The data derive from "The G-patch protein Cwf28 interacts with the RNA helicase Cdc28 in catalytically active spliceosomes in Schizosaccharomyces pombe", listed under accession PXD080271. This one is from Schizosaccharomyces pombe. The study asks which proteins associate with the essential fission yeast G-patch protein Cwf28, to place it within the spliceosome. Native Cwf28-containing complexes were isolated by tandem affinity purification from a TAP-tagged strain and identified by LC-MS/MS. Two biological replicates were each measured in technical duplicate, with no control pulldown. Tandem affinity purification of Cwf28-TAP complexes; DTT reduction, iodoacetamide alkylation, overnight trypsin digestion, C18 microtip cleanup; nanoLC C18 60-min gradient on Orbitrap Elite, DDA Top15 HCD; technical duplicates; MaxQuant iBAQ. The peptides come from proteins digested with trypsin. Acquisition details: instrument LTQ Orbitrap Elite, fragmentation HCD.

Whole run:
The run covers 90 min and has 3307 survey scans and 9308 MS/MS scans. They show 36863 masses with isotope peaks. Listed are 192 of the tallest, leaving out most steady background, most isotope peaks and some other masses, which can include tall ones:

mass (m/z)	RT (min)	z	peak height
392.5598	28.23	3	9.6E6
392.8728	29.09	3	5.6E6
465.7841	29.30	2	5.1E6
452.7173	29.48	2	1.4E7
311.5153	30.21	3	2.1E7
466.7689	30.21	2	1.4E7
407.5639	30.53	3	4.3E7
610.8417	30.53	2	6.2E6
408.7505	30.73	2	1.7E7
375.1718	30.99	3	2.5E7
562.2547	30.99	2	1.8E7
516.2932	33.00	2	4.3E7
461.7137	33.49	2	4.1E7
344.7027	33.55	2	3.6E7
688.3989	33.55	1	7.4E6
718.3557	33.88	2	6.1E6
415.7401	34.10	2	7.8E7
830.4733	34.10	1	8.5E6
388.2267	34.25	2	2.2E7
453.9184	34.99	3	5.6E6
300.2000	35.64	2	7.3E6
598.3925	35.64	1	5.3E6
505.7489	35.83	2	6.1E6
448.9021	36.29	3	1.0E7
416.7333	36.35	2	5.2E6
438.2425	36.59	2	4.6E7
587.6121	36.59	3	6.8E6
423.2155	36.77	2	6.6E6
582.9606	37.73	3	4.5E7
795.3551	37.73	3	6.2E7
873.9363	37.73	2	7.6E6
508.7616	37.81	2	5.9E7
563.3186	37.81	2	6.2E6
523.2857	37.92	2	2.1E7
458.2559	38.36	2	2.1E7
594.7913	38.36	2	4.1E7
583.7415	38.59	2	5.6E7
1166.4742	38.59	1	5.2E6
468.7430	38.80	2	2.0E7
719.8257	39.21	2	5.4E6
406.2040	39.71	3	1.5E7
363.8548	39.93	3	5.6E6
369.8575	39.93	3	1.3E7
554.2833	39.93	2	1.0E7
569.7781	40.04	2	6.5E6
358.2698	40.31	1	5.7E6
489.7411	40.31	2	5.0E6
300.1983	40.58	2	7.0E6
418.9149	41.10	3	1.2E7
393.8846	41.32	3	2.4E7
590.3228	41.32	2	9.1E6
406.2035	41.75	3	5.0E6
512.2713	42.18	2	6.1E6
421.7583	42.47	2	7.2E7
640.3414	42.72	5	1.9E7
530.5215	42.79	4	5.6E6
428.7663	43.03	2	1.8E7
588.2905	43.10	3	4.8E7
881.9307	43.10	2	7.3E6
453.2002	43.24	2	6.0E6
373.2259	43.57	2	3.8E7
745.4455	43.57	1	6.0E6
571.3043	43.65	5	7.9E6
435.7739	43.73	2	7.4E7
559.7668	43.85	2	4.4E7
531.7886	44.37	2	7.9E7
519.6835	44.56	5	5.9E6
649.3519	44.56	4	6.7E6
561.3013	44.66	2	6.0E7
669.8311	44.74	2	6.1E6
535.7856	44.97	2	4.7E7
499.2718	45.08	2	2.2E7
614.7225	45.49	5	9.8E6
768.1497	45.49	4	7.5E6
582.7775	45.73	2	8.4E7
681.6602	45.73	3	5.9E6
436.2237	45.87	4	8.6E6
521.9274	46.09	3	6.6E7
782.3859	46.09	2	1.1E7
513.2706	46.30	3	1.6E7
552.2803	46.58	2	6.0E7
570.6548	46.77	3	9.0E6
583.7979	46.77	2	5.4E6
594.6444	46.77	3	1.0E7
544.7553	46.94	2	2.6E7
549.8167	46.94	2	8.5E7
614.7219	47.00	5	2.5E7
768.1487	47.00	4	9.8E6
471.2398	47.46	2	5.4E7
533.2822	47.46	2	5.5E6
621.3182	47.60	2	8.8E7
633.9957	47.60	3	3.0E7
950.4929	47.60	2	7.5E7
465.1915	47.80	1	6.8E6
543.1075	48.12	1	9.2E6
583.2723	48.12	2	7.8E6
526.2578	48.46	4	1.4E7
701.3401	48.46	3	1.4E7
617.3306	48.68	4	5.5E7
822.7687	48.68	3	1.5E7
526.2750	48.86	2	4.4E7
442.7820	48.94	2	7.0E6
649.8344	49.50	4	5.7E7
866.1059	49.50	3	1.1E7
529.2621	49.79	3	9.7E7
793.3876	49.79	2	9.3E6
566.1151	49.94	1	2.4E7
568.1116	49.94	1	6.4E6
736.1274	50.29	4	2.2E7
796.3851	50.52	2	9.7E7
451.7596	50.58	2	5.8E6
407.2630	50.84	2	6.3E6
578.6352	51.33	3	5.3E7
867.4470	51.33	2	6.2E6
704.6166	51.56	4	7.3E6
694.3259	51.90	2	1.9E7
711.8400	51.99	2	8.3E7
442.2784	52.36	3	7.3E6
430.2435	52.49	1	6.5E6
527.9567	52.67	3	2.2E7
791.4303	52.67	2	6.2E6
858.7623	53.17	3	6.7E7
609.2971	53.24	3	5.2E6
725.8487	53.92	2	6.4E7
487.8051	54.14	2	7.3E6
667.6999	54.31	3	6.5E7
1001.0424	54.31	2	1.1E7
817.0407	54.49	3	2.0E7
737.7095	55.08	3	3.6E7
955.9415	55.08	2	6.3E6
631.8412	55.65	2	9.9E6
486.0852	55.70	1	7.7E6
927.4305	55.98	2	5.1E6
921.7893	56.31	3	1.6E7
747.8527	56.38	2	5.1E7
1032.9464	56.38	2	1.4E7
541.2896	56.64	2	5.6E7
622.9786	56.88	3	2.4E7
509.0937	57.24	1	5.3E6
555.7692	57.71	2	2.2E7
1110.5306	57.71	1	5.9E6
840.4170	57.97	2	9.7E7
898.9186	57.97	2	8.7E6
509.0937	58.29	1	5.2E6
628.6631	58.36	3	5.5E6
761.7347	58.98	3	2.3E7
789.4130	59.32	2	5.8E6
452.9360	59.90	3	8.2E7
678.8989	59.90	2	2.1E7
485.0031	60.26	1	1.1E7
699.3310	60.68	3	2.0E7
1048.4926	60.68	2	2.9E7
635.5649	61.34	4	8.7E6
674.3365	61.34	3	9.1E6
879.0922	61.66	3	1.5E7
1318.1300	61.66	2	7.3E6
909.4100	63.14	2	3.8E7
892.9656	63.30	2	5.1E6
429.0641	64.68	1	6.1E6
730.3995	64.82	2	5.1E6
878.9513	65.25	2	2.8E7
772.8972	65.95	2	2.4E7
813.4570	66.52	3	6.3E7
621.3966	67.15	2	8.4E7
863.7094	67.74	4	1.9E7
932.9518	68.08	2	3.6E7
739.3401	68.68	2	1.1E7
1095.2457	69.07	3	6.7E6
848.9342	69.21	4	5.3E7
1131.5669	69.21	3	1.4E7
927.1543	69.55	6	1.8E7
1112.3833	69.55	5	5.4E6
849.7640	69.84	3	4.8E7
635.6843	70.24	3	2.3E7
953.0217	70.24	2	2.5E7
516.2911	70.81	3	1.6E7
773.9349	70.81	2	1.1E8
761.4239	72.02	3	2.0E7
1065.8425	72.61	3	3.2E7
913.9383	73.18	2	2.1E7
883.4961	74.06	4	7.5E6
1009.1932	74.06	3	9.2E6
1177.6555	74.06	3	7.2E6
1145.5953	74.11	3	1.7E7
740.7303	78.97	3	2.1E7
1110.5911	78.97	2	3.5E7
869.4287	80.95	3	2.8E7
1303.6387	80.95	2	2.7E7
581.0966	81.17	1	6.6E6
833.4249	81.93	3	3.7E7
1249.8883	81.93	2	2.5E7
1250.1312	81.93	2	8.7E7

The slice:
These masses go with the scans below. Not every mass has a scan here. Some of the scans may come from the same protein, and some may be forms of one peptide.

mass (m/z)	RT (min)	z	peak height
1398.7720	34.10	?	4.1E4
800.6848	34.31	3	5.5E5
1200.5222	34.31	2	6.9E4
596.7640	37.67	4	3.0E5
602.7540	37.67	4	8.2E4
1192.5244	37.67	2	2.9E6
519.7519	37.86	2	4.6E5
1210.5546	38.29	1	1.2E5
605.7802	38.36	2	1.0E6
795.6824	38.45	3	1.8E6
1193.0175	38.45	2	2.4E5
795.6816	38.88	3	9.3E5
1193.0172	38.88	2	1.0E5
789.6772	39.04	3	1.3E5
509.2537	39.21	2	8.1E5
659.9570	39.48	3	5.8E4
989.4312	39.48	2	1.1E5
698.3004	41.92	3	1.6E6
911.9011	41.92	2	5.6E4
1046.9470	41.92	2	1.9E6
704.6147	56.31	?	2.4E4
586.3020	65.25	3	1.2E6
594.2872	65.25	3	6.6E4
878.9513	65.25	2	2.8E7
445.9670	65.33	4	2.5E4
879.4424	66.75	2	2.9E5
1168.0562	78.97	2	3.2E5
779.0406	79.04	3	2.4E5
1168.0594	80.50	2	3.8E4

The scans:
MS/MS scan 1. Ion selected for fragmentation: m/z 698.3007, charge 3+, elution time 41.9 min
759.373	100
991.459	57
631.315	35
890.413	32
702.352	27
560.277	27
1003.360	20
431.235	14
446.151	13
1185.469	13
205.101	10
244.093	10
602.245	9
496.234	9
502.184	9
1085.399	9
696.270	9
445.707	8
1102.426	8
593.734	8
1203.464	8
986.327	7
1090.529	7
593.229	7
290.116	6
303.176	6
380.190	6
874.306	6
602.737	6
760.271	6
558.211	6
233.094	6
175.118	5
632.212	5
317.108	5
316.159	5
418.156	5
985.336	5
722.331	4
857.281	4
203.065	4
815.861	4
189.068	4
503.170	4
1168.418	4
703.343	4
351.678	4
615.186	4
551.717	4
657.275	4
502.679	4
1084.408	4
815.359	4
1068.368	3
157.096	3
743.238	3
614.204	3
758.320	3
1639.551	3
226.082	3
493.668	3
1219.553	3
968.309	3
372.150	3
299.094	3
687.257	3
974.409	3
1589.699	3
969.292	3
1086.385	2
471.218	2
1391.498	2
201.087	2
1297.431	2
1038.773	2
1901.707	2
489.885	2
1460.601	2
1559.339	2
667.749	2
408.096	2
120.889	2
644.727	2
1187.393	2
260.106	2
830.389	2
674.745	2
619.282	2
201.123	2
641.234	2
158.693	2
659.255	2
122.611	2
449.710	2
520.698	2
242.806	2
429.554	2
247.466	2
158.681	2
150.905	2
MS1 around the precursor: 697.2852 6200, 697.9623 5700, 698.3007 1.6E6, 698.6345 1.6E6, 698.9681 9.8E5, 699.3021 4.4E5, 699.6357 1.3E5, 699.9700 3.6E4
Proposed sequence: DSNEGEQNEVTMGAAEQQR 99%
Protein: Pre-mRNA-splicing factor ATP-dependent RNA helicase-like protein cdc28 (cdc28, Q10752)
Ion assignments:
mz,ion
759.373,y7+
991.459,y9+
631.315,y5+
890.413,y8+
702.352,y6+
560.277,y4+
1003.360,b9+
431.235,y3+
446.151,b4+
1185.469,b11-H2O+
205.101,int(TM-CO)
244.093,int(NE)
496.234,y9++
1085.399,b10-NH3+
445.707,y8++
1102.426,b10+
1203.464,b11+
986.327,b9-NH3+
1090.529,y10+
290.116,int(TMG)
303.176,y2+
380.190,y7++
874.306,b8+
760.271,b7+
233.094,int(TM)
175.118,y1+
632.212,b6+
317.108,b3+
316.159,y5++
418.156,a4+
985.336,b9-H2O+
722.331,y13-H2O++
857.281,b8-NH3+
203.065,b2+
815.861,y15-NH3++
189.068,int(MG)
503.170,b5+
351.678,y6++
615.186,b6-NH3+
1084.408,b10-H2O+
815.359,y15-H2O++
743.238,b7-NH3+
614.204,b6-H2O+
226.082,int(NE-H2O)
372.150,int(EQN)
299.094,b3-H2O+
471.218,int(QNEV)
201.087,int(AE)
260.106,int(MGA)
201.123,int(VT)

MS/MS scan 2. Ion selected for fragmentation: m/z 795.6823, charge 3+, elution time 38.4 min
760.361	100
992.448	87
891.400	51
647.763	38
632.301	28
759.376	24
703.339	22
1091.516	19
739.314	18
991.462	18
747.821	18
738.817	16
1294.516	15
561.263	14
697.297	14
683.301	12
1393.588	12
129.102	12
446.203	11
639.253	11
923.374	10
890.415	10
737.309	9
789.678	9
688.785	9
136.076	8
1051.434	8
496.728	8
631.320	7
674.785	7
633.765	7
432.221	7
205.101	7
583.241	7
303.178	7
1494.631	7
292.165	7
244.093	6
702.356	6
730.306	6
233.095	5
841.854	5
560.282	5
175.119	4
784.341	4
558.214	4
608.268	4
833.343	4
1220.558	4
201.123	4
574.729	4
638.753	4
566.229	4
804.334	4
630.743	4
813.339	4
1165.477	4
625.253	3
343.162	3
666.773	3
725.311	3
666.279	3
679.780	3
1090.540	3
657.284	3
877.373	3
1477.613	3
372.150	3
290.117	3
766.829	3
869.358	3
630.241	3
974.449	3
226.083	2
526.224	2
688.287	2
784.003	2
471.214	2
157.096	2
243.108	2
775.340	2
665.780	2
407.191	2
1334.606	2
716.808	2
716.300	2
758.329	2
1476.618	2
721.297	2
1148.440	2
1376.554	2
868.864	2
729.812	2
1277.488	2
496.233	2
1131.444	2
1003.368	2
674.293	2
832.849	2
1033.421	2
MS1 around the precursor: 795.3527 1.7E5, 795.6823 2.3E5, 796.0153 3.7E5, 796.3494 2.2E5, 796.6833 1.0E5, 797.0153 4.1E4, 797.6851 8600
Proposed sequence: YKDSNEGEQNEVTMGAAEQ(+0.98)QR 90%; alternatively YKDSNEGEQNEVTMGAAEQQ(+0.98)R 5%
These differ only in where the modification sits.
Protein: Pre-mRNA-splicing factor ATP-dependent RNA helicase-like protein cdc28 (cdc28, Q10752)
Ion assignments (best match):
mz,ion
760.361,y7+
992.448,y9+
891.400,y8+
647.763,b11++
632.301,y5+
703.339,y6+
1091.516,y10+
739.314,b13-NH3++
747.821,b13++
738.817,b13-H2O++
1294.516,b11+
561.263,y4+
697.297,b12++
1393.588,b12+
446.203,y8++
639.253,b11-NH3++
923.374,b8+
737.309,b6+
789.678,prec-H2O+++
688.785,b12-NH3++
136.076,imm(Y)
1051.434,b9+
496.728,y9++
432.221,y3+
205.101,int(TM-CO)
583.241,b10++
303.178,y2+
1494.631,b13+
292.165,b2+
244.093,int(NE)
233.095,int(TM)
841.854,b15++
175.119,y1+
608.268,b5+
833.343,b15-NH3++
1220.558,y11+
201.123,int(VT)
574.729,b10-NH3++
638.753,b11-H2O++
804.334,b14-H2O++
813.339,b14++
1165.477,b10+
343.162,int(NEV)
877.373,b16++
1477.613,b13-NH3+
372.150,int(EQN)
290.117,int(TMG)
869.358,b16-NH3++ 13C
226.083,int(NE-H2O)
526.224,b9++
688.287,b12-H2O++
243.108,int(QN)
407.191,b3+
1334.606,y12+
1476.618,b13-H2O+
1148.440,b10-NH3+
1376.554,b12-NH3+
868.864,b16-NH3++
1277.488,b11-NH3+
832.849,b15-H2O++
1033.421,b9-H2O+

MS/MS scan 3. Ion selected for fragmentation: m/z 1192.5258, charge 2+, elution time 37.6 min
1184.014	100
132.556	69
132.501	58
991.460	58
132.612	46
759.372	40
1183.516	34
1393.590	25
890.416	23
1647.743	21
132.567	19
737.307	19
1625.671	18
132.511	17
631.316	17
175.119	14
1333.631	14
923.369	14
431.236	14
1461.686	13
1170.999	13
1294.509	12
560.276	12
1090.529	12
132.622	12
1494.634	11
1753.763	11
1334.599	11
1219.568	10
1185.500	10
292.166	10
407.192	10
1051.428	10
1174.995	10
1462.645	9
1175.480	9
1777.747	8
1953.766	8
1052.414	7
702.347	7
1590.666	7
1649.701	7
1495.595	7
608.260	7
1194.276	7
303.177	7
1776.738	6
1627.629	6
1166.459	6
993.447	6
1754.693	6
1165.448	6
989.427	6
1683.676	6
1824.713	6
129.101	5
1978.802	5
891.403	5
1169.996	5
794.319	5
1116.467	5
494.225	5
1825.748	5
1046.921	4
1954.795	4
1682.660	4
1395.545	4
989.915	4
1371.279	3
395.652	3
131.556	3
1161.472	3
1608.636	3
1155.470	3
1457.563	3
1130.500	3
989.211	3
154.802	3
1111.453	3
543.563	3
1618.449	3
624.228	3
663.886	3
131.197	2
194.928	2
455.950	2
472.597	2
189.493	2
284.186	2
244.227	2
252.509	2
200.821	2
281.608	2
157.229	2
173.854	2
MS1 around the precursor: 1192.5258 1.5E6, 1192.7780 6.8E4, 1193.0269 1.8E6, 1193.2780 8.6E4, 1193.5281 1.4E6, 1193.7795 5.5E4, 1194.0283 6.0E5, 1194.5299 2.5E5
Compared with scan 2, the neutral mass is about 0.99 Da lighter. Recurring here: that scan's b6+, b8+, b9+, b11+, b12+, b13+, y1+ and y2+. Moved by the same mass: scan 2's y3+ to 431.236, y4+ to 560.276, y5+ to 631.316, y6+ to 702.347, y7+ to 759.372.
Proposed sequence: YKDSNEGEQNEVTMGAAEQQR 99%
Protein: Pre-mRNA-splicing factor ATP-dependent RNA helicase-like protein cdc28 (cdc28, Q10752)
Ion assignments:
mz,ion
1184.014,prec-NH3++
991.460,y9+
759.372,y7+
1183.516,prec-H2O++
1393.590,b12+
890.416,y8+
1647.743,y15+
737.307,b6+
1625.671,b14+
631.316,y5+
175.119,y1+
1333.631,y12+
923.369,b8+
431.236,y3+
1461.686,y13+
1294.509,b11+
560.276,y4+
1090.529,y10+
1494.634,b13+
1219.568,y11+
292.166,b2+
407.192,b3+
1051.428,b9+
702.347,y6+
608.260,b5+
303.177,y2+
989.427,y18++
794.319,b7+
494.225,b4+
1608.636,b14-NH3+

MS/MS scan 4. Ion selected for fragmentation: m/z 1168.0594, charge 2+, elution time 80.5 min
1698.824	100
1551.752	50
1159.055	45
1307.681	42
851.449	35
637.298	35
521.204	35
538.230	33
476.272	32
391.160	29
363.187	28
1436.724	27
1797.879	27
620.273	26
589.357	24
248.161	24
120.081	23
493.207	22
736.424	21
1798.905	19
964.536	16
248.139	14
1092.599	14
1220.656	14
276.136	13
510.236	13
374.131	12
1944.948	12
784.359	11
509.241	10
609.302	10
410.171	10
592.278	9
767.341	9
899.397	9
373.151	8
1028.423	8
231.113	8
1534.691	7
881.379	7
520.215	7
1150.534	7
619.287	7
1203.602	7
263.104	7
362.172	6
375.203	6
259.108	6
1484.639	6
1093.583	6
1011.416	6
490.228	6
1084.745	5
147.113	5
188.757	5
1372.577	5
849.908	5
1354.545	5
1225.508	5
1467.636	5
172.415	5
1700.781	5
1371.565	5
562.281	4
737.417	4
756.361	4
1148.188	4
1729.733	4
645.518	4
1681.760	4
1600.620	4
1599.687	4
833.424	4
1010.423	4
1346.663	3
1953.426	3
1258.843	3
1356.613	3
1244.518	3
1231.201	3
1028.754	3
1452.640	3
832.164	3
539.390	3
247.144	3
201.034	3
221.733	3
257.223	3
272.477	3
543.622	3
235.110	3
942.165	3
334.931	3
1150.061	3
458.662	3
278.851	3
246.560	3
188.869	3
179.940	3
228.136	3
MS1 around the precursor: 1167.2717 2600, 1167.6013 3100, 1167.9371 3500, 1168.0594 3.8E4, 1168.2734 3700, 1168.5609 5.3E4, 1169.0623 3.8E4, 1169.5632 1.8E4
Proposed sequence: QFDFVFDESQQIDFLLDTK 99%
Protein: Pre-mRNA-splicing factor ATP-dependent RNA helicase-like protein cdc28 (cdc28, Q10752)
Ion assignments:
mz,ion
1698.824,y14+
1551.752,y13+
1159.055,prec-H2O++
1307.681,y11+
851.449,y7+
637.298,b5+
521.204,b4-NH3+
538.230,b4+
476.272,y4+
391.160,b3+
363.187,y3+
1436.724,y12+
1797.879,y15+
620.273,b5-NH3+
589.357,y5+
248.161,y2+
120.081,imm(F)
736.424,y6+
964.536,y8+
248.139,a2+
1092.599,y9+
1220.656,y10+
276.136,b2+
510.236,a4+
374.131,b3-NH3+
1944.948,y16+
784.359,b6+
509.241,int(FDFV)
609.302,a5+
410.171,int(FDF)
767.341,b6-NH3+
899.397,b7+
373.151,b3-H2O+
1028.423,b8+
881.379,b7-H2O+
520.215,b4-H2O+
619.287,b5-H2O+
263.104,int(FD)
362.172,int(DFV)
259.108,b2-NH3+
1011.416,b8-NH3+
147.113,y1+
1372.577,b11+ 13C
849.908,y14++
1354.545,b11-NH3+
1225.508,b10-H2O+
1467.636,b12-NH3+
1371.565,b11+
1729.733,b14-NH3+
1599.687,b13+
1010.423,b8-H2O+
247.144,int(FV)
235.110,int(FD-CO)

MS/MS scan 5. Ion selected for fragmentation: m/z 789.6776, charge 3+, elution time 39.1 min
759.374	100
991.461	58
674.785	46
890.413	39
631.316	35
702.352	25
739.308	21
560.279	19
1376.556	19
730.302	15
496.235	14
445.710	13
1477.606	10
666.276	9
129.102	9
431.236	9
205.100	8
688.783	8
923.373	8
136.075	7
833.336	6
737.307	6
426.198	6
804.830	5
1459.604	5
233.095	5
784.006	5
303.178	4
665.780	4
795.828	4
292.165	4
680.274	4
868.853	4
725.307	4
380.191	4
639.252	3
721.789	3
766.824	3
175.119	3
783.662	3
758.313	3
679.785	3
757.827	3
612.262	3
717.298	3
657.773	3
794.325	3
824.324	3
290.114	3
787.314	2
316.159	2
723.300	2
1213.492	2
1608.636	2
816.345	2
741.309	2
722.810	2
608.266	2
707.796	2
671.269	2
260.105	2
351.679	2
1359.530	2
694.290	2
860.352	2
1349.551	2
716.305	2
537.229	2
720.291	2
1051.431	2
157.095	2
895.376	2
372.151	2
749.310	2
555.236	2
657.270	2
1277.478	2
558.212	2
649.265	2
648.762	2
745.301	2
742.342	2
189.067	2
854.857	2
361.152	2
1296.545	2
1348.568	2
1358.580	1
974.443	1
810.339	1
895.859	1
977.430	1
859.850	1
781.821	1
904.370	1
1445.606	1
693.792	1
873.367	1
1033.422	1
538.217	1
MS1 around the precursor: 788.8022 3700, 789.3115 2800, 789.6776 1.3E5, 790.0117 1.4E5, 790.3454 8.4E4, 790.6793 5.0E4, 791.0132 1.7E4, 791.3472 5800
Relative to scan 3, this peptide measures about 17.03 Da lighter. The peaks in common include that scan's y2+, y3+, y4+, y5+, y6+, y7+, y8+ and y9+. Moved by the same mass: scan 3's b11+ to 1277.478, b12+ to 1376.556, b13+ to 1477.606, b14+ to 1608.636.
Proposed sequence: YKDSNEGEQN(-17.03)EVTMGAAEQQR 70%
Protein: Pre-mRNA-splicing factor ATP-dependent RNA helicase-like protein cdc28 (cdc28, Q10752), if the peptide is right
Ion assignments:
mz,ion
759.374,y7+
991.461,y9+
890.413,y8+
631.316,y5+
702.352,y6+
739.308,b13++
560.279,y4+
1376.556,b12+
730.302,b13-H2O++
496.235,y9++
445.710,y8++
1477.606,b13+
431.236,y3+
205.100,int(TM-CO)
688.783,b12++
923.373,b8+
136.075,imm(Y)
833.336,b15++
737.307,b6+
804.830,b14++
1459.604,b13-H2O+
233.095,int(TM)
784.006,prec-NH3+++
303.178,y2+
795.828,b14-H2O++
292.165,b2+
680.274,b12-NH3++
868.853,b16++
380.191,y7++
639.252,b11++
175.119,y1+
794.325,b7+
824.324,b15-H2O++
290.114,int(TMG)
316.159,y5++
1608.636,b14+
608.266,b5+
260.105,int(MGA)
351.679,y6++
1359.530,b12-NH3+
860.352,b16-H2O++ 13C
1051.431,b9+
895.376,b17-H2O++
1277.478,b11+
742.342,y7-NH3+
189.067,int(MG)
361.152,int(TMGA)
1348.568,a12+
974.443,y9-NH3+
895.859,b17-NH3++
859.850,b16-H2O++
904.370,b17++
1033.422,b9-H2O+

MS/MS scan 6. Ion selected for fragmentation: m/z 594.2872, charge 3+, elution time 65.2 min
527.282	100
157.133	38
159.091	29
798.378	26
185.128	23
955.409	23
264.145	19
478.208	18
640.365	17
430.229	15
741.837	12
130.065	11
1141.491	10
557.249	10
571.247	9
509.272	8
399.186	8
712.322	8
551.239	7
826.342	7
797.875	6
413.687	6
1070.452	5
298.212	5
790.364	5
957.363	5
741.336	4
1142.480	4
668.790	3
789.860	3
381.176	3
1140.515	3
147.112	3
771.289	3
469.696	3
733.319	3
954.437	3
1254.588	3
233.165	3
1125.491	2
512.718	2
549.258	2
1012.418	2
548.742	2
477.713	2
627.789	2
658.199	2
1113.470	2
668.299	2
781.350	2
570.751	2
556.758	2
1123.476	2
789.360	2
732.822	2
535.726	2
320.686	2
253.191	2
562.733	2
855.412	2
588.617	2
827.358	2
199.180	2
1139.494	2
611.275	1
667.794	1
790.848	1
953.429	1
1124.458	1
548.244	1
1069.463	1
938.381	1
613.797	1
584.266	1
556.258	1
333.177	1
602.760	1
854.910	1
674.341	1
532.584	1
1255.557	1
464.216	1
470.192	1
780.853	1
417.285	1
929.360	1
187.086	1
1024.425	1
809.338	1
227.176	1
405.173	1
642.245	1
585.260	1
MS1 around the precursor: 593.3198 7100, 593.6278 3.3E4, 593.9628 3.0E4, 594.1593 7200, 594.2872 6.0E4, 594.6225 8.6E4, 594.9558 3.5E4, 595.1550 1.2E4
Proposed sequence: ALLFDQNEWLPPGEK and an aluminium ion in place of three protons (+23.958 Da), position not fixed by the fragments 90%
Protein: Pre-mRNA-splicing factor ATP-dependent RNA helicase-like protein cdc28 (cdc28, Q10752)
Ion assignments:
mz,ion
527.282,y5+
157.133,a2+
159.091,imm(W)
185.128,b2+
955.409,b8+
264.145,y5++
640.365,y6+
430.229,y4+
1141.491,b9+
509.272,y5-H2O+
712.322,b6+
298.212,b3+
790.364,y13-H2O++ 13C
668.790,y11++
789.860,y13-H2O++
381.176,int(PPGE)
147.112,y1+
733.319,y12-H2O++
1123.476,b9-H2O+
320.686,y6++
855.412,y14++
588.617,prec-NH3+++
199.180,int(LL-CO)
1124.458,b9-NH3+
938.381,b8-NH3+
584.266,b5+
333.177,y3+
809.338,b7-NH3+
227.176,int(LL)

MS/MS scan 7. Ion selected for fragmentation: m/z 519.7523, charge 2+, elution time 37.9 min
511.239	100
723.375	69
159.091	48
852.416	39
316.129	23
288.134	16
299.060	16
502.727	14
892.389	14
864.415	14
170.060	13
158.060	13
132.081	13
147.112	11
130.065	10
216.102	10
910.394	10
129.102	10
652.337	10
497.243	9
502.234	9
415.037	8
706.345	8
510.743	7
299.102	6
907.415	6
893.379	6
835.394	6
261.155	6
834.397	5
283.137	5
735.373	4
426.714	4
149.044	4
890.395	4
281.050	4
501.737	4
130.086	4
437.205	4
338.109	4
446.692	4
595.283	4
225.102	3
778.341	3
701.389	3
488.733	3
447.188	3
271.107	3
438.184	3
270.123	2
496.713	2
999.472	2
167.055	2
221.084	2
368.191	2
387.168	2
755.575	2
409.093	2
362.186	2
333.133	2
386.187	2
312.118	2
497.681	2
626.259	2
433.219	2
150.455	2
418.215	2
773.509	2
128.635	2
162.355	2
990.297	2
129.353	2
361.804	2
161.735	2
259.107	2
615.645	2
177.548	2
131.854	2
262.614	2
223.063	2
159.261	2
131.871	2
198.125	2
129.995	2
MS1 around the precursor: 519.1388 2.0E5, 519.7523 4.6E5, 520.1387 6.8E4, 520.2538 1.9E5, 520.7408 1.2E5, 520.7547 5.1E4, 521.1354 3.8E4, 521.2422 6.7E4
Proposed sequence: unidentified

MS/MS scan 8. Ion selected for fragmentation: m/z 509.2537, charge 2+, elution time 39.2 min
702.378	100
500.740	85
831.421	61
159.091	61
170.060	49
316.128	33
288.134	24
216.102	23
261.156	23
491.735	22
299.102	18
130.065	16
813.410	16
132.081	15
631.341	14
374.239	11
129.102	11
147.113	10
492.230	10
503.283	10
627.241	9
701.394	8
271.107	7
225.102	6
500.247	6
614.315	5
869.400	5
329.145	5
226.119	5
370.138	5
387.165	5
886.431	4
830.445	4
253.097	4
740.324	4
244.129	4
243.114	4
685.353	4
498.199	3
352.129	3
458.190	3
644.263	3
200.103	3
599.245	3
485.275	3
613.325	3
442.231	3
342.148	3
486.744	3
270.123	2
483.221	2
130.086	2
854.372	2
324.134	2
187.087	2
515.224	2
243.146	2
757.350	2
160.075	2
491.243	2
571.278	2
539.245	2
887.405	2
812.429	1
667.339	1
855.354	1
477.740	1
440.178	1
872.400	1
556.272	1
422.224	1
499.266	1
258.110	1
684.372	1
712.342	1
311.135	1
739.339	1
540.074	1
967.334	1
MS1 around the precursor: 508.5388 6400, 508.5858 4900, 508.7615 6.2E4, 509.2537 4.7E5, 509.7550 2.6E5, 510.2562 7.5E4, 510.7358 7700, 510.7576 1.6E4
Proposed sequence: WEAQQ(+0.98)INK 99%
Protein: Pre-mRNA-splicing factor ATP-dependent RNA helicase-like protein cdc28 (cdc28, Q10752)
Ion assignments:
mz,ion
702.378,y6+
500.740,prec-NH3++
831.421,y7+
159.091,imm(W)
316.128,b2+
288.134,a2+
261.156,y2+
813.410,y7-H2O+
631.341,y5+
374.239,y3+
129.102,y1-H2O+
147.113,y1+
503.283,y4+
627.241,b5-NH3+
500.247,prec-H2O++
614.315,y5-NH3+
329.145,int(EAQ)
387.165,b3+
740.324,b6-NH3+
244.129,y2-NH3+
685.353,y6-NH3+
498.199,b4-NH3+
458.190,int(EAQQ(+0.98))
644.263,b5+
200.103,int(AQ)
442.231,int(AQQ(+0.98)I)
130.086,y1-NH3+
854.372,b7-NH3+
515.224,b4+
243.146,y2-H2O+
757.350,b6+
258.110,int(QQ(+0.98))
311.135,int(EAQ-H2O)
739.339,b6-H2O+

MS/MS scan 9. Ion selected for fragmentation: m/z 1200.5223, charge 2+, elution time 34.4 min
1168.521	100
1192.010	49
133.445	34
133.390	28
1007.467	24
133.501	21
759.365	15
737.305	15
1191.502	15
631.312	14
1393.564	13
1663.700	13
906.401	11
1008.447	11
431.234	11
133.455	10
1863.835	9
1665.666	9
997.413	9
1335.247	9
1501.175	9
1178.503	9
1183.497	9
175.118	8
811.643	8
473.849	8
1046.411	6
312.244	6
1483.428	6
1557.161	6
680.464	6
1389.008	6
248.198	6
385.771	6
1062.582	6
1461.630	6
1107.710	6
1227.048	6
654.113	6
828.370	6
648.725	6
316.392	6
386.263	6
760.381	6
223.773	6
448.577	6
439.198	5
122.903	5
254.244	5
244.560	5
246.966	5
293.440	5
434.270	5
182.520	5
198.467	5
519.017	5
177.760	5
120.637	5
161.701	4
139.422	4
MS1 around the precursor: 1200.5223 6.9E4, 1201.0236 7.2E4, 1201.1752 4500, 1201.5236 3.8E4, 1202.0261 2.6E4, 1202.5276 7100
Relative to scan 3, this peptide measures about 15.99 Da heavier. Recurring here: scan 3's b6+, b12+, y1+, y3+, y5+ and y7+. Shifted by that mass, divided by the ion's charge: scan 3's y8+ to 906.401, y9+ to 1007.467, y18++ to 997.413.
Proposed sequence: YKDSNEGEQNEVTM(+15.99)GAAEQQR 90%
Protein: Pre-mRNA-splicing factor ATP-dependent RNA helicase-like protein cdc28 (cdc28, Q10752)
Ion assignments:
mz,ion
1168.521,prec-CH4SO++
1192.010,prec-NH3++
1007.467,y9+
759.365,y7+
737.305,b6+
1191.502,prec-H2O++
631.312,y5+
1393.564,b12+
1663.700,y15+
906.401,y8+
431.234,y3+
997.413,y18++
175.118,y1+
1046.411,y19-NH3++

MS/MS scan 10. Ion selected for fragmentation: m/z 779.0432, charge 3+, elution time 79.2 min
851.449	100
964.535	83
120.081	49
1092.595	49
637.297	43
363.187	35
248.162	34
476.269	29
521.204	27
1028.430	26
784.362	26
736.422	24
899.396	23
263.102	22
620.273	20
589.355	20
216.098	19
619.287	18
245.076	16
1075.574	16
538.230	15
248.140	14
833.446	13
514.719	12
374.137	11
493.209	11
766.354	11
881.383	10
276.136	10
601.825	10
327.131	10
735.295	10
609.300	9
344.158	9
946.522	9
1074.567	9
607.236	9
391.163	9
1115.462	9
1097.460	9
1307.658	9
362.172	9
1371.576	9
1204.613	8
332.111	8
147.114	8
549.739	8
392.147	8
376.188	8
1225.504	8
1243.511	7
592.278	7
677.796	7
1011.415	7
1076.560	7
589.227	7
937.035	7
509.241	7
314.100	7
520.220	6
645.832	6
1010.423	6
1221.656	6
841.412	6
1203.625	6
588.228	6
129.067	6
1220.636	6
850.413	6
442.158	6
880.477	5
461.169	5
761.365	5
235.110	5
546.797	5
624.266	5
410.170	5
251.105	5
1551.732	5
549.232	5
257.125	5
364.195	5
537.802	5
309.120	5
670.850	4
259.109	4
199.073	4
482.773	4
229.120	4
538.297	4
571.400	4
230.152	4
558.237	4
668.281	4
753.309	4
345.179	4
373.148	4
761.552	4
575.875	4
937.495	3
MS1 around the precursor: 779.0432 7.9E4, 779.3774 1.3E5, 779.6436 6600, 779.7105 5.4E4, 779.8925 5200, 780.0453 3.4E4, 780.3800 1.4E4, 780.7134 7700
The same neutral mass as scan 4, at another charge. The peaks in common include that scan's y5+, y6+, y7+, y8+, y9+, y10+, y11+ and y13+.
Proposed sequence: QFDFVFDESQQIDFLLDTK 99%
Protein: Pre-mRNA-splicing factor ATP-dependent RNA helicase-like protein cdc28 (cdc28, Q10752)
Ion assignments:
mz,ion
851.449,y7+
964.535,y8+
120.081,imm(F)
1092.595,y9+
637.297,b5+
363.187,y3+
248.162,y2+
476.269,y4+
521.204,b4-NH3+
1028.430,b8+
784.362,b6+
736.422,y6+
899.396,b7+
263.102,int(FD)
620.273,b5-NH3+
589.355,y5+
216.098,int(SQ)
619.287,b5-H2O+
245.076,int(DE)
1075.574,y9-NH3+
538.230,b4+
248.140,a2+
833.446,y7-H2O+
374.137,b3-NH3+
766.354,b6-H2O+
881.383,b7-H2O+
276.136,b2+
601.825,y10-H2O++
609.300,a5+
344.158,int(SQQ)
946.522,y8-H2O+
1074.567,y9-H2O+
391.163,b3+
1115.462,b9+
1097.460,b9-H2O+
1307.658,y11+
362.172,int(DFV)
1371.576,b11+
332.111,int(DES)
147.114,y1+
392.147,int(FDE)
376.188,int(IDF)
1225.504,b10-H2O+
1243.511,b10+
1011.415,b8-NH3+
509.241,int(FDFV)
314.100,int(DES-H2O)
520.220,b4-H2O+
645.832,y11-NH3++
1010.423,b8-H2O+
841.412,y14-NH3++
1203.625,y10-NH3+
1220.636,y10+
546.797,y9++
410.170,int(FDF)
1551.732,y13+
257.125,int(QQ)
537.802,y9-H2O++
259.109,b2-NH3+
482.773,y8++
229.120,int(ID)
538.297,y9-NH3++
230.152,y2-H2O+
345.179,y3-H2O+
373.148,b3-H2O+

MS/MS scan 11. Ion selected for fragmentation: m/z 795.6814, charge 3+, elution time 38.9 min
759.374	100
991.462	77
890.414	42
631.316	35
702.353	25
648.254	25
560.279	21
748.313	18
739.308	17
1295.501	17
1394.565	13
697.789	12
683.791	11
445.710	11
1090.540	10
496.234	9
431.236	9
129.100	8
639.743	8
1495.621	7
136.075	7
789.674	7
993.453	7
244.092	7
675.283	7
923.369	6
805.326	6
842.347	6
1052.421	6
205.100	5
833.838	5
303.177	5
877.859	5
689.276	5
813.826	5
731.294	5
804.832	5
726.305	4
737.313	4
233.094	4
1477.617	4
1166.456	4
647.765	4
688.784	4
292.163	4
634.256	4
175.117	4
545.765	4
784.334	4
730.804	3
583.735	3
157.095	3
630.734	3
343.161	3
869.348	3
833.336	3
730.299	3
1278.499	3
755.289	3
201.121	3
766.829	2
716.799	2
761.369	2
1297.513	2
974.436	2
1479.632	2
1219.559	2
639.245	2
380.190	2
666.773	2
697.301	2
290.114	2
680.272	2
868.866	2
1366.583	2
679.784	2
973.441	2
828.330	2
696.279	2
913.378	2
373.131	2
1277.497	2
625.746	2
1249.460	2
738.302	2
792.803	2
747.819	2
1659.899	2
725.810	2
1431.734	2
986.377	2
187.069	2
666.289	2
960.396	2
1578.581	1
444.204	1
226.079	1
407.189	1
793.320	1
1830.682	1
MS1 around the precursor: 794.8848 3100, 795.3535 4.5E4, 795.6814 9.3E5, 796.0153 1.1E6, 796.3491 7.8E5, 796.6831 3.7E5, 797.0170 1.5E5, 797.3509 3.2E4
The same precursor as scan 2. A modification may sit on another residue here, which would move the fragments between the two sites. Recurring here: that scan's b2+, b3+, b6+, b8+, y1+ and y2+.
Proposed sequence: YKDSNEGEQ(+0.98)NEVTMGAAEQQR 95%
Protein: Pre-mRNA-splicing factor ATP-dependent RNA helicase-like protein cdc28 (cdc28, Q10752)
Ion assignments:
mz,ion
759.374,y7+
991.462,y9+
890.414,y8+
631.316,y5+
702.353,y6+
648.254,b11++
560.279,y4+
748.313,b13++
739.308,b13-H2O++
1295.501,b11+
1394.565,b12+
697.789,b12++
445.710,y8++
1090.540,y10+
496.234,y9++
431.236,y3+
639.743,b11-NH3++
1495.621,b13+
136.075,imm(Y)
789.674,prec-H2O+++
244.092,int(NE)
923.369,b8+
805.326,b14-NH3++
842.347,b15++
1052.421,b9+
205.100,int(TM-CO)
833.838,b15-NH3++
303.177,y2+
877.859,b16++
689.276,b12-NH3++
813.826,b14++
804.832,b14-H2O++
737.313,b6+
233.094,int(TM)
1477.617,b13-H2O+
1166.456,b10+
688.784,b12-H2O++
292.163,b2+
175.117,y1+
545.765,y10++
583.735,b10++
343.161,y6-NH3++
869.348,b16-NH3++
833.336,b15-H2O++
1278.499,b11-H2O+ 13C
201.121,int(VT)
974.436,y9-NH3+
1219.559,y11+
639.245,b11-H2O++
380.190,y7++
290.114,int(TMG)
868.866,b16-H2O++
973.441,y9-H2O+
913.378,b17++
1277.497,b11-H2O+
407.189,b3+

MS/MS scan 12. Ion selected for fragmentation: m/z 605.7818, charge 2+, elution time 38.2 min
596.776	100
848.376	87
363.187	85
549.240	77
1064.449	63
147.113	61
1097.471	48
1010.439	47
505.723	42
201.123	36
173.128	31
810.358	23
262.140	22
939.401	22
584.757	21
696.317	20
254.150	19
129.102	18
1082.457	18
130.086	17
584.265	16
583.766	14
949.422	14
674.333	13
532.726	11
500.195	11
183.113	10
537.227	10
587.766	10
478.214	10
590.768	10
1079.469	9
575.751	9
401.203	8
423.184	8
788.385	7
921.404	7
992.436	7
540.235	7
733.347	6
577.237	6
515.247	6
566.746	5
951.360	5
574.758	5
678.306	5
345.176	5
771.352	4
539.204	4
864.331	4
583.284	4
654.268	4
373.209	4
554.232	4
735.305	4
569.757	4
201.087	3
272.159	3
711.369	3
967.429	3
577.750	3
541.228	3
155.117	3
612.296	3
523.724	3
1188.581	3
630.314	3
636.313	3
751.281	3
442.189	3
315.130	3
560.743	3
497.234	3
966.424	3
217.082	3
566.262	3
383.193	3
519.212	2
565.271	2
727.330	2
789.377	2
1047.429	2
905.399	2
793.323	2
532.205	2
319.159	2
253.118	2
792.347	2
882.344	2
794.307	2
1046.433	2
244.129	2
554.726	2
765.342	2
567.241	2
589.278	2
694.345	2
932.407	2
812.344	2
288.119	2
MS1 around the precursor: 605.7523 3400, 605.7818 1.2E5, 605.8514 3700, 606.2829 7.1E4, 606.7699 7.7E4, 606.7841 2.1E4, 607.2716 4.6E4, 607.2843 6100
Proposed sequence: LSAENPVDTDK with a sodium ion in place of a proton (+21.982 Da) (unlocalised) 90%
Protein: Pre-mRNA-splicing factor ATP-dependent RNA helicase-like protein cdc28 (cdc28, Q10752)
Ion assignments:
mz,ion
596.776,prec-H2O++
848.376,b8+
363.187,y3+
549.240,y10++
1064.449,b10+
147.113,y1+
1097.471,y10+
1010.439,y9+
505.723,y9++
201.123,b2+
173.128,a2+
810.358,y7+
262.140,y2+
939.401,y8+
696.317,y6+
254.150,b3-H2O+
129.102,y1-H2O+
130.086,y1-NH3+
949.422,b9+
500.195,y4+
183.113,b2-H2O+
1079.469,y10-H2O+
401.203,b4+
992.436,y9-H2O+
540.235,y10-H2O++
515.247,b5+
678.306,y6-H2O+
345.176,y3-H2O+
373.209,a4+
201.087,int(AE)
272.159,b3+
711.369,b7+
612.296,b6+
315.130,int(AEN)
497.234,b5-H2O+
217.082,int(TD)
383.193,b4-H2O+
1047.429,b10-NH3+
792.347,y7-H2O+
1046.433,b10-H2O+
244.129,y2-H2O+
694.345,b7-NH3+
288.119,int(SAE)

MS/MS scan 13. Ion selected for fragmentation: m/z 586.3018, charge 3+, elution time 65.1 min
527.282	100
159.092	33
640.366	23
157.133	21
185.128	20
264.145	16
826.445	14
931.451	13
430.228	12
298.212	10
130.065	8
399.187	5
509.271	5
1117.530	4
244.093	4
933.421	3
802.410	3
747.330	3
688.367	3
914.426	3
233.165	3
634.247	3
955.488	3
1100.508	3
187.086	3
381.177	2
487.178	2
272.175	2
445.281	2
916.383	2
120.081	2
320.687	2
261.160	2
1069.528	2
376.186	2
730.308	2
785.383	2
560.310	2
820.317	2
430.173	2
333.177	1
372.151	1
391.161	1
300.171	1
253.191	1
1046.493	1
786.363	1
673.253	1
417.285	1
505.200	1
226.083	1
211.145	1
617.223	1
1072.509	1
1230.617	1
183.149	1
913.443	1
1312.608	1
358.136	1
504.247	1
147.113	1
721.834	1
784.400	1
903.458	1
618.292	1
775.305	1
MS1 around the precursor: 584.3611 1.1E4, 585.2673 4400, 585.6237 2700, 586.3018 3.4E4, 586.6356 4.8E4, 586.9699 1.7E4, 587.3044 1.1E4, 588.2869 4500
Against scan 6, the neutral mass is about 23.96 Da lighter. The peaks in common include scan 6's b3+, y1+, y3+, y4+, y5+, y5++, y6+ and y6++. Moved by the same mass: scan 6's b5+ to 560.310, b6+ to 688.367, b8+ to 931.451, b9+ to 1117.530.
Proposed sequence: ALLFDQNEWLPPGEK 99%
Protein: Pre-mRNA-splicing factor ATP-dependent RNA helicase-like protein cdc28 (cdc28, Q10752)
Ion assignments:
mz,ion
527.282,y5+
159.092,imm(W)
640.366,y6+
157.133,a2+
185.128,b2+
264.145,y5++
826.445,y7+
931.451,b8+
430.228,y4+
298.212,b3+
509.271,y5-H2O+
1117.530,b9+
244.093,int(DQ)
802.410,b7+
688.367,b6+
914.426,b8-NH3+
233.165,int(LF-CO)
955.488,y8+
1100.508,b9-NH3+
381.177,int(PPGE)
487.178,int(DQNE)
272.175,int(WL-CO)
445.281,b4+
120.081,imm(F)
320.687,y6++
261.160,int(LF)
1069.528,y9+
376.186,int(LFD)
785.383,b7-NH3+
560.310,b5+
430.173,int(NEW)
333.177,y3+
372.151,int(QNE)
391.161,int(FDQ)
300.171,int(WL)
417.285,a4+
505.200,int(FDQN)
211.145,int(LP)
1230.617,b10+
183.149,int(LP-CO)
913.443,b8-H2O+
1312.608,y11+
358.136,int(DQN)
504.247,int(LFDQ)
147.113,y1+
721.834,y12-NH3++
784.400,b7-H2O+
903.458,a8+

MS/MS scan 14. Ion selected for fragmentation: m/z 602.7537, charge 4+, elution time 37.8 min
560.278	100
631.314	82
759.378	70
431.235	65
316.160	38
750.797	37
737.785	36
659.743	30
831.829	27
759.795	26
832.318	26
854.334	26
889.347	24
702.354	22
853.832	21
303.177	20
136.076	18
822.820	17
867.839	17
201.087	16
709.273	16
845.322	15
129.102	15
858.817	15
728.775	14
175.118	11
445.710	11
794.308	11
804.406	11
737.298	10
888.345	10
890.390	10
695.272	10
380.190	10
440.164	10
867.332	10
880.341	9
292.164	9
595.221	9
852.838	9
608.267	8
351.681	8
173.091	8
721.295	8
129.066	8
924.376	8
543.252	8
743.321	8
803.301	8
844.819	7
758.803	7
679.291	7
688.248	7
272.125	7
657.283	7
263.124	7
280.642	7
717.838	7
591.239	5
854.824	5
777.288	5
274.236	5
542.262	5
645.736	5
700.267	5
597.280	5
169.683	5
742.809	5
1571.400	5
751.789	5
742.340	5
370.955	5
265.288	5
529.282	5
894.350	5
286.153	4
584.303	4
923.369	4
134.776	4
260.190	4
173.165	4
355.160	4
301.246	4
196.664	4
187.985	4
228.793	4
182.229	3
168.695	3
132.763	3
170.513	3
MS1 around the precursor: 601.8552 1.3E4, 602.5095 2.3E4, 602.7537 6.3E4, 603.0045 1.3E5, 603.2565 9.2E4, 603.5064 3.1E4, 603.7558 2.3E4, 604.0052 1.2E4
Relative to scan 3, this peptide measures about 23.95 Da heavier. Recurring here: scan 3's b8+, y1+, y2+, y3+, y4+, y5+, y6+ and y7+.
Proposed sequence: YKDSNEGEQNEVTMGAAEQQR and an aluminium ion in place of three protons (+23.958 Da), position not fixed by the fragments 90%
Protein: Pre-mRNA-splicing factor ATP-dependent RNA helicase-like protein cdc28 (cdc28, Q10752)
Ion assignments:
mz,ion
560.278,y4+
631.314,y5+
759.378,y7+
431.235,y3+
316.160,y5++
750.797,b13-H2O++
659.743,b11++
759.795,b13++
854.334,b15++ 13C
889.347,b16++
702.354,y6+
853.832,b15++
303.177,y2+
136.076,imm(Y)
201.087,int(AE)
709.273,b12++
845.322,b15-NH3++
175.118,y1+
445.710,y8++
737.298,b6+
380.190,y7++
880.341,b16-H2O++
292.164,b2+
608.267,b5+
351.681,y6++
173.091,int(AE-CO)
129.066,int(GA)
543.252,y4-NH3+
743.321,y13++
844.819,b15-H2O++
679.291,y12++
272.125,y4-NH3++
280.642,y4++
591.239,b5-NH3+
542.262,y4-H2O+
700.267,b12-H2O++
742.340,y7-NH3+
286.153,y2-NH3+
923.369,b8+

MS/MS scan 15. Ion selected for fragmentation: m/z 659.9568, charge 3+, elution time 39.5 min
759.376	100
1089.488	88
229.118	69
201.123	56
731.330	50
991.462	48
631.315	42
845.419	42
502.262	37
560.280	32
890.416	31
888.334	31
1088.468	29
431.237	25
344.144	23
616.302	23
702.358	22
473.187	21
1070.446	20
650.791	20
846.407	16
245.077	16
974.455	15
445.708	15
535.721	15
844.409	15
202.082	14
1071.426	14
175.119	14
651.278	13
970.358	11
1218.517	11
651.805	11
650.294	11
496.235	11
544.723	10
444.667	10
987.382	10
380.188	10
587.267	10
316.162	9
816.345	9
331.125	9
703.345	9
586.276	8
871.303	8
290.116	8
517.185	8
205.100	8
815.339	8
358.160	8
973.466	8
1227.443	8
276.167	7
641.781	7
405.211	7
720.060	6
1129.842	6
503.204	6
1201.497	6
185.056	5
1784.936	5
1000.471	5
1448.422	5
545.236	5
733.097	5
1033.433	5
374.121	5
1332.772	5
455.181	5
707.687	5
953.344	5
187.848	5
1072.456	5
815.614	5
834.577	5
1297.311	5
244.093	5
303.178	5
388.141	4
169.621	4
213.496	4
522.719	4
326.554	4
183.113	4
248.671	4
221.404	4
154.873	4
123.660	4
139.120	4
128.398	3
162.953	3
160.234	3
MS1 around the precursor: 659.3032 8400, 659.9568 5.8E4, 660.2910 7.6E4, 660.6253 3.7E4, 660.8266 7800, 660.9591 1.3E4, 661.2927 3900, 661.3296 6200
Relative to scan 1, this peptide measures about 115.03 Da lighter. Shared peaks include scan 1's y5++, y6+, y7+, y7++, y8+, y8++, y9+ and y9++. Moved by the same mass: that scan's b3+ to 202.082 (b2+ here), b4+ to 331.125 (b3+ here), b5+ to 388.141 (b4+ here), b6+ to 517.185 (b5+ here), b9+ to 888.334 (b8+ here).
Proposed sequence: SNEGEQNEVTMGAAEQQR 99%
Protein: Pre-mRNA-splicing factor ATP-dependent RNA helicase-like protein cdc28 (cdc28, Q10752)
Ion assignments:
mz,ion
759.376,y7+
229.118,int(EV)
201.123,int(VT)
731.330,y13++
991.462,y9+
631.315,y5+
560.280,y4+
890.416,y8+
888.334,b8+
1088.468,b10+
431.237,y3+
702.358,y6+
1070.446,b10-H2O+
445.708,y8++
202.082,b2+
1071.426,b10-NH3+
175.119,y1+
970.358,b9-NH3+
496.235,y9++
987.382,b9+
380.188,y7++
316.162,y5++
331.125,b3+
871.303,b8-NH3+
290.116,int(TMG)
517.185,b5+
973.466,y9-H2O+
1201.497,b11-H2O+
185.056,b2-NH3+
244.093,int(NE)
303.178,y2+
388.141,b4+
183.113,int(VT-H2O)

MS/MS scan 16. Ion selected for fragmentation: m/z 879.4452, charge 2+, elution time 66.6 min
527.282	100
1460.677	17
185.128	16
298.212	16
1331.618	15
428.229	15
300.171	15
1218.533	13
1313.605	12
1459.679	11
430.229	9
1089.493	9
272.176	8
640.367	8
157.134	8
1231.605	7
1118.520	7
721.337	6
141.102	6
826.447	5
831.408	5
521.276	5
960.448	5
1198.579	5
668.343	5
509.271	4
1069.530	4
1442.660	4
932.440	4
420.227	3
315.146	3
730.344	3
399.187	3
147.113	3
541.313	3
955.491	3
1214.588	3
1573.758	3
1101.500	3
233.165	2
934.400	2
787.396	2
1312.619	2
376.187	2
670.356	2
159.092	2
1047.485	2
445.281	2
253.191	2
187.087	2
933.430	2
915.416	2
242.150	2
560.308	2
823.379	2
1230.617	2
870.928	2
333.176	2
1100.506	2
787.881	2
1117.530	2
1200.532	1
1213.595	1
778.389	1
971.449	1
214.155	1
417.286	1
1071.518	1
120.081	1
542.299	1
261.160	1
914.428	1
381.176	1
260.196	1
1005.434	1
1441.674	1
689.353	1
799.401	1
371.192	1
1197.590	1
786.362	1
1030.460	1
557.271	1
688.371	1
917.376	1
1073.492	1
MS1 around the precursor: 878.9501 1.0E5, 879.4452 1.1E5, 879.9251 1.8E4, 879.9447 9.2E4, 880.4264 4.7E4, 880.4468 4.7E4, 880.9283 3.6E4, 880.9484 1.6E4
Compared with scan 13, the neutral mass is about 0.99 Da heavier. Shared peaks include scan 13's y1+, y3+, y4+, y5+, y6+, y7+, y8+ and y9+. Shifted by that mass: that scan's b6+ to 689.353, b8+ to 932.440, b9+ to 1118.520, b10+ to 1231.605, y11+ to 1313.605.
Proposed sequence: ALLFDQ(+0.98)NEWLPPGEK 98%
Protein: Pre-mRNA-splicing factor ATP-dependent RNA helicase-like protein cdc28 (cdc28, Q10752)
Ion assignments:
mz,ion
527.282,y5+
1460.677,y12+
185.128,b2+
298.212,b3+
300.171,int(WL)
1313.605,y11+
430.229,y4+
272.176,int(WL-CO)
640.367,y6+
157.134,a2+
1231.605,b10+
1118.520,b9+
826.447,y7+
1198.579,y10+
509.271,y5-H2O+
1069.530,y9+
1442.660,y12-H2O+
932.440,b8+
147.113,y1+
955.491,y8+
1214.588,b10-NH3+
1573.758,y13+
1101.500,b9-NH3+
233.165,int(LF-CO)
376.187,int(LFD)
159.092,imm(W)
445.281,b4+
915.416,b8-NH3+
560.308,b5+
870.928,prec-NH3++
333.176,y3+
1100.506,b9-H2O+
1213.595,b10-H2O+
417.286,a4+
120.081,imm(F)
542.299,b5-H2O+
261.160,int(LF)
914.428,b8-H2O+
381.176,int(PPGE)
689.353,b6+
786.362,b7-NH3+

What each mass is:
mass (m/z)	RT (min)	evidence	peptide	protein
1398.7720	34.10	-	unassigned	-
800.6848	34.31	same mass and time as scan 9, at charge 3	YKDSNEGEQNEVTM(+15.99)GAAEQQR	cdc28
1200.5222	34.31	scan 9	YKDSNEGEQNEVTM(+15.99)GAAEQQR	cdc28
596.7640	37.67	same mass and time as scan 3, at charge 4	YKDSNEGEQNEVTMGAAEQQR	cdc28
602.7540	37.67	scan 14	YKDSNEGEQNEVTMGAAEQQR plus an aluminium ion in place of three protons (+23.958 Da), site not determined	cdc28
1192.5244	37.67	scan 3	YKDSNEGEQNEVTMGAAEQQR	cdc28
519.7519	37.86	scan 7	unassigned	-
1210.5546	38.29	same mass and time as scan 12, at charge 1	LSAENPVDTDK, carrying a sodium ion in place of a proton (+21.982 Da) at an undetermined site	cdc28
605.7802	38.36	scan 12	LSAENPVDTDK plus a sodium ion in place of a proton (+21.982 Da), site not determined	cdc28
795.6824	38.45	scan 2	YKDSNEGEQNEVTMGAAEQ(+0.98)QR (site uncertain)	cdc28
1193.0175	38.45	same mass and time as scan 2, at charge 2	YKDSNEGEQNEVTMGAAEQ(+0.98)QR (site uncertain)	cdc28
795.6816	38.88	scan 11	YKDSNEGEQ(+0.98)NEVTMGAAEQQR	cdc28
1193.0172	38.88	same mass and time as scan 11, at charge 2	YKDSNEGEQ(+0.98)NEVTMGAAEQQR	cdc28
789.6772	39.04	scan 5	YKDSNEGEQN(-17.03)EVTMGAAEQQR (uncertain)	cdc28, if the peptide is right
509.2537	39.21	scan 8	WEAQQ(+0.98)INK	cdc28
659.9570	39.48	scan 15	SNEGEQNEVTMGAAEQQR	cdc28
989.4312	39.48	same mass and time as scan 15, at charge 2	SNEGEQNEVTMGAAEQQR	cdc28
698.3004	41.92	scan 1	DSNEGEQNEVTMGAAEQQR	cdc28
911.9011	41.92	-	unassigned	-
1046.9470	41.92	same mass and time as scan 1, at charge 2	DSNEGEQNEVTMGAAEQQR	cdc28
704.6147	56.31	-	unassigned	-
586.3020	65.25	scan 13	ALLFDQNEWLPPGEK	cdc28
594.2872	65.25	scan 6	ALLFDQNEWLPPGEK with an aluminium ion in place of three protons (+23.958 Da) (unlocalised)	cdc28
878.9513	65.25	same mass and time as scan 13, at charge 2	ALLFDQNEWLPPGEK	cdc28
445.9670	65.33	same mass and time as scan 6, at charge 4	ALLFDQNEWLPPGEK with an aluminium ion in place of three protons (+23.958 Da); the site is not settled	cdc28
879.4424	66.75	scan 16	ALLFDQ(+0.98)NEWLPPGEK	cdc28
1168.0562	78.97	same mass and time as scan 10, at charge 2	QFDFVFDESQQIDFLLDTK	cdc28
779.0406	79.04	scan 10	QFDFVFDESQQIDFLLDTK	cdc28
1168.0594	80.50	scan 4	QFDFVFDESQQIDFLLDTK	cdc28

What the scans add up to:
- Scans 1, 2, 3, 4, 6, 8, 9, 10, 11, 12, 13, 14, 15 and 16: 7 peptides of Pre-mRNA-splicing factor ATP-dependent RNA helicase-like protein cdc28 (cdc28, Q10752). These scans cover residues 328-401 of its 1055 residues. Scan 5 may belong here too.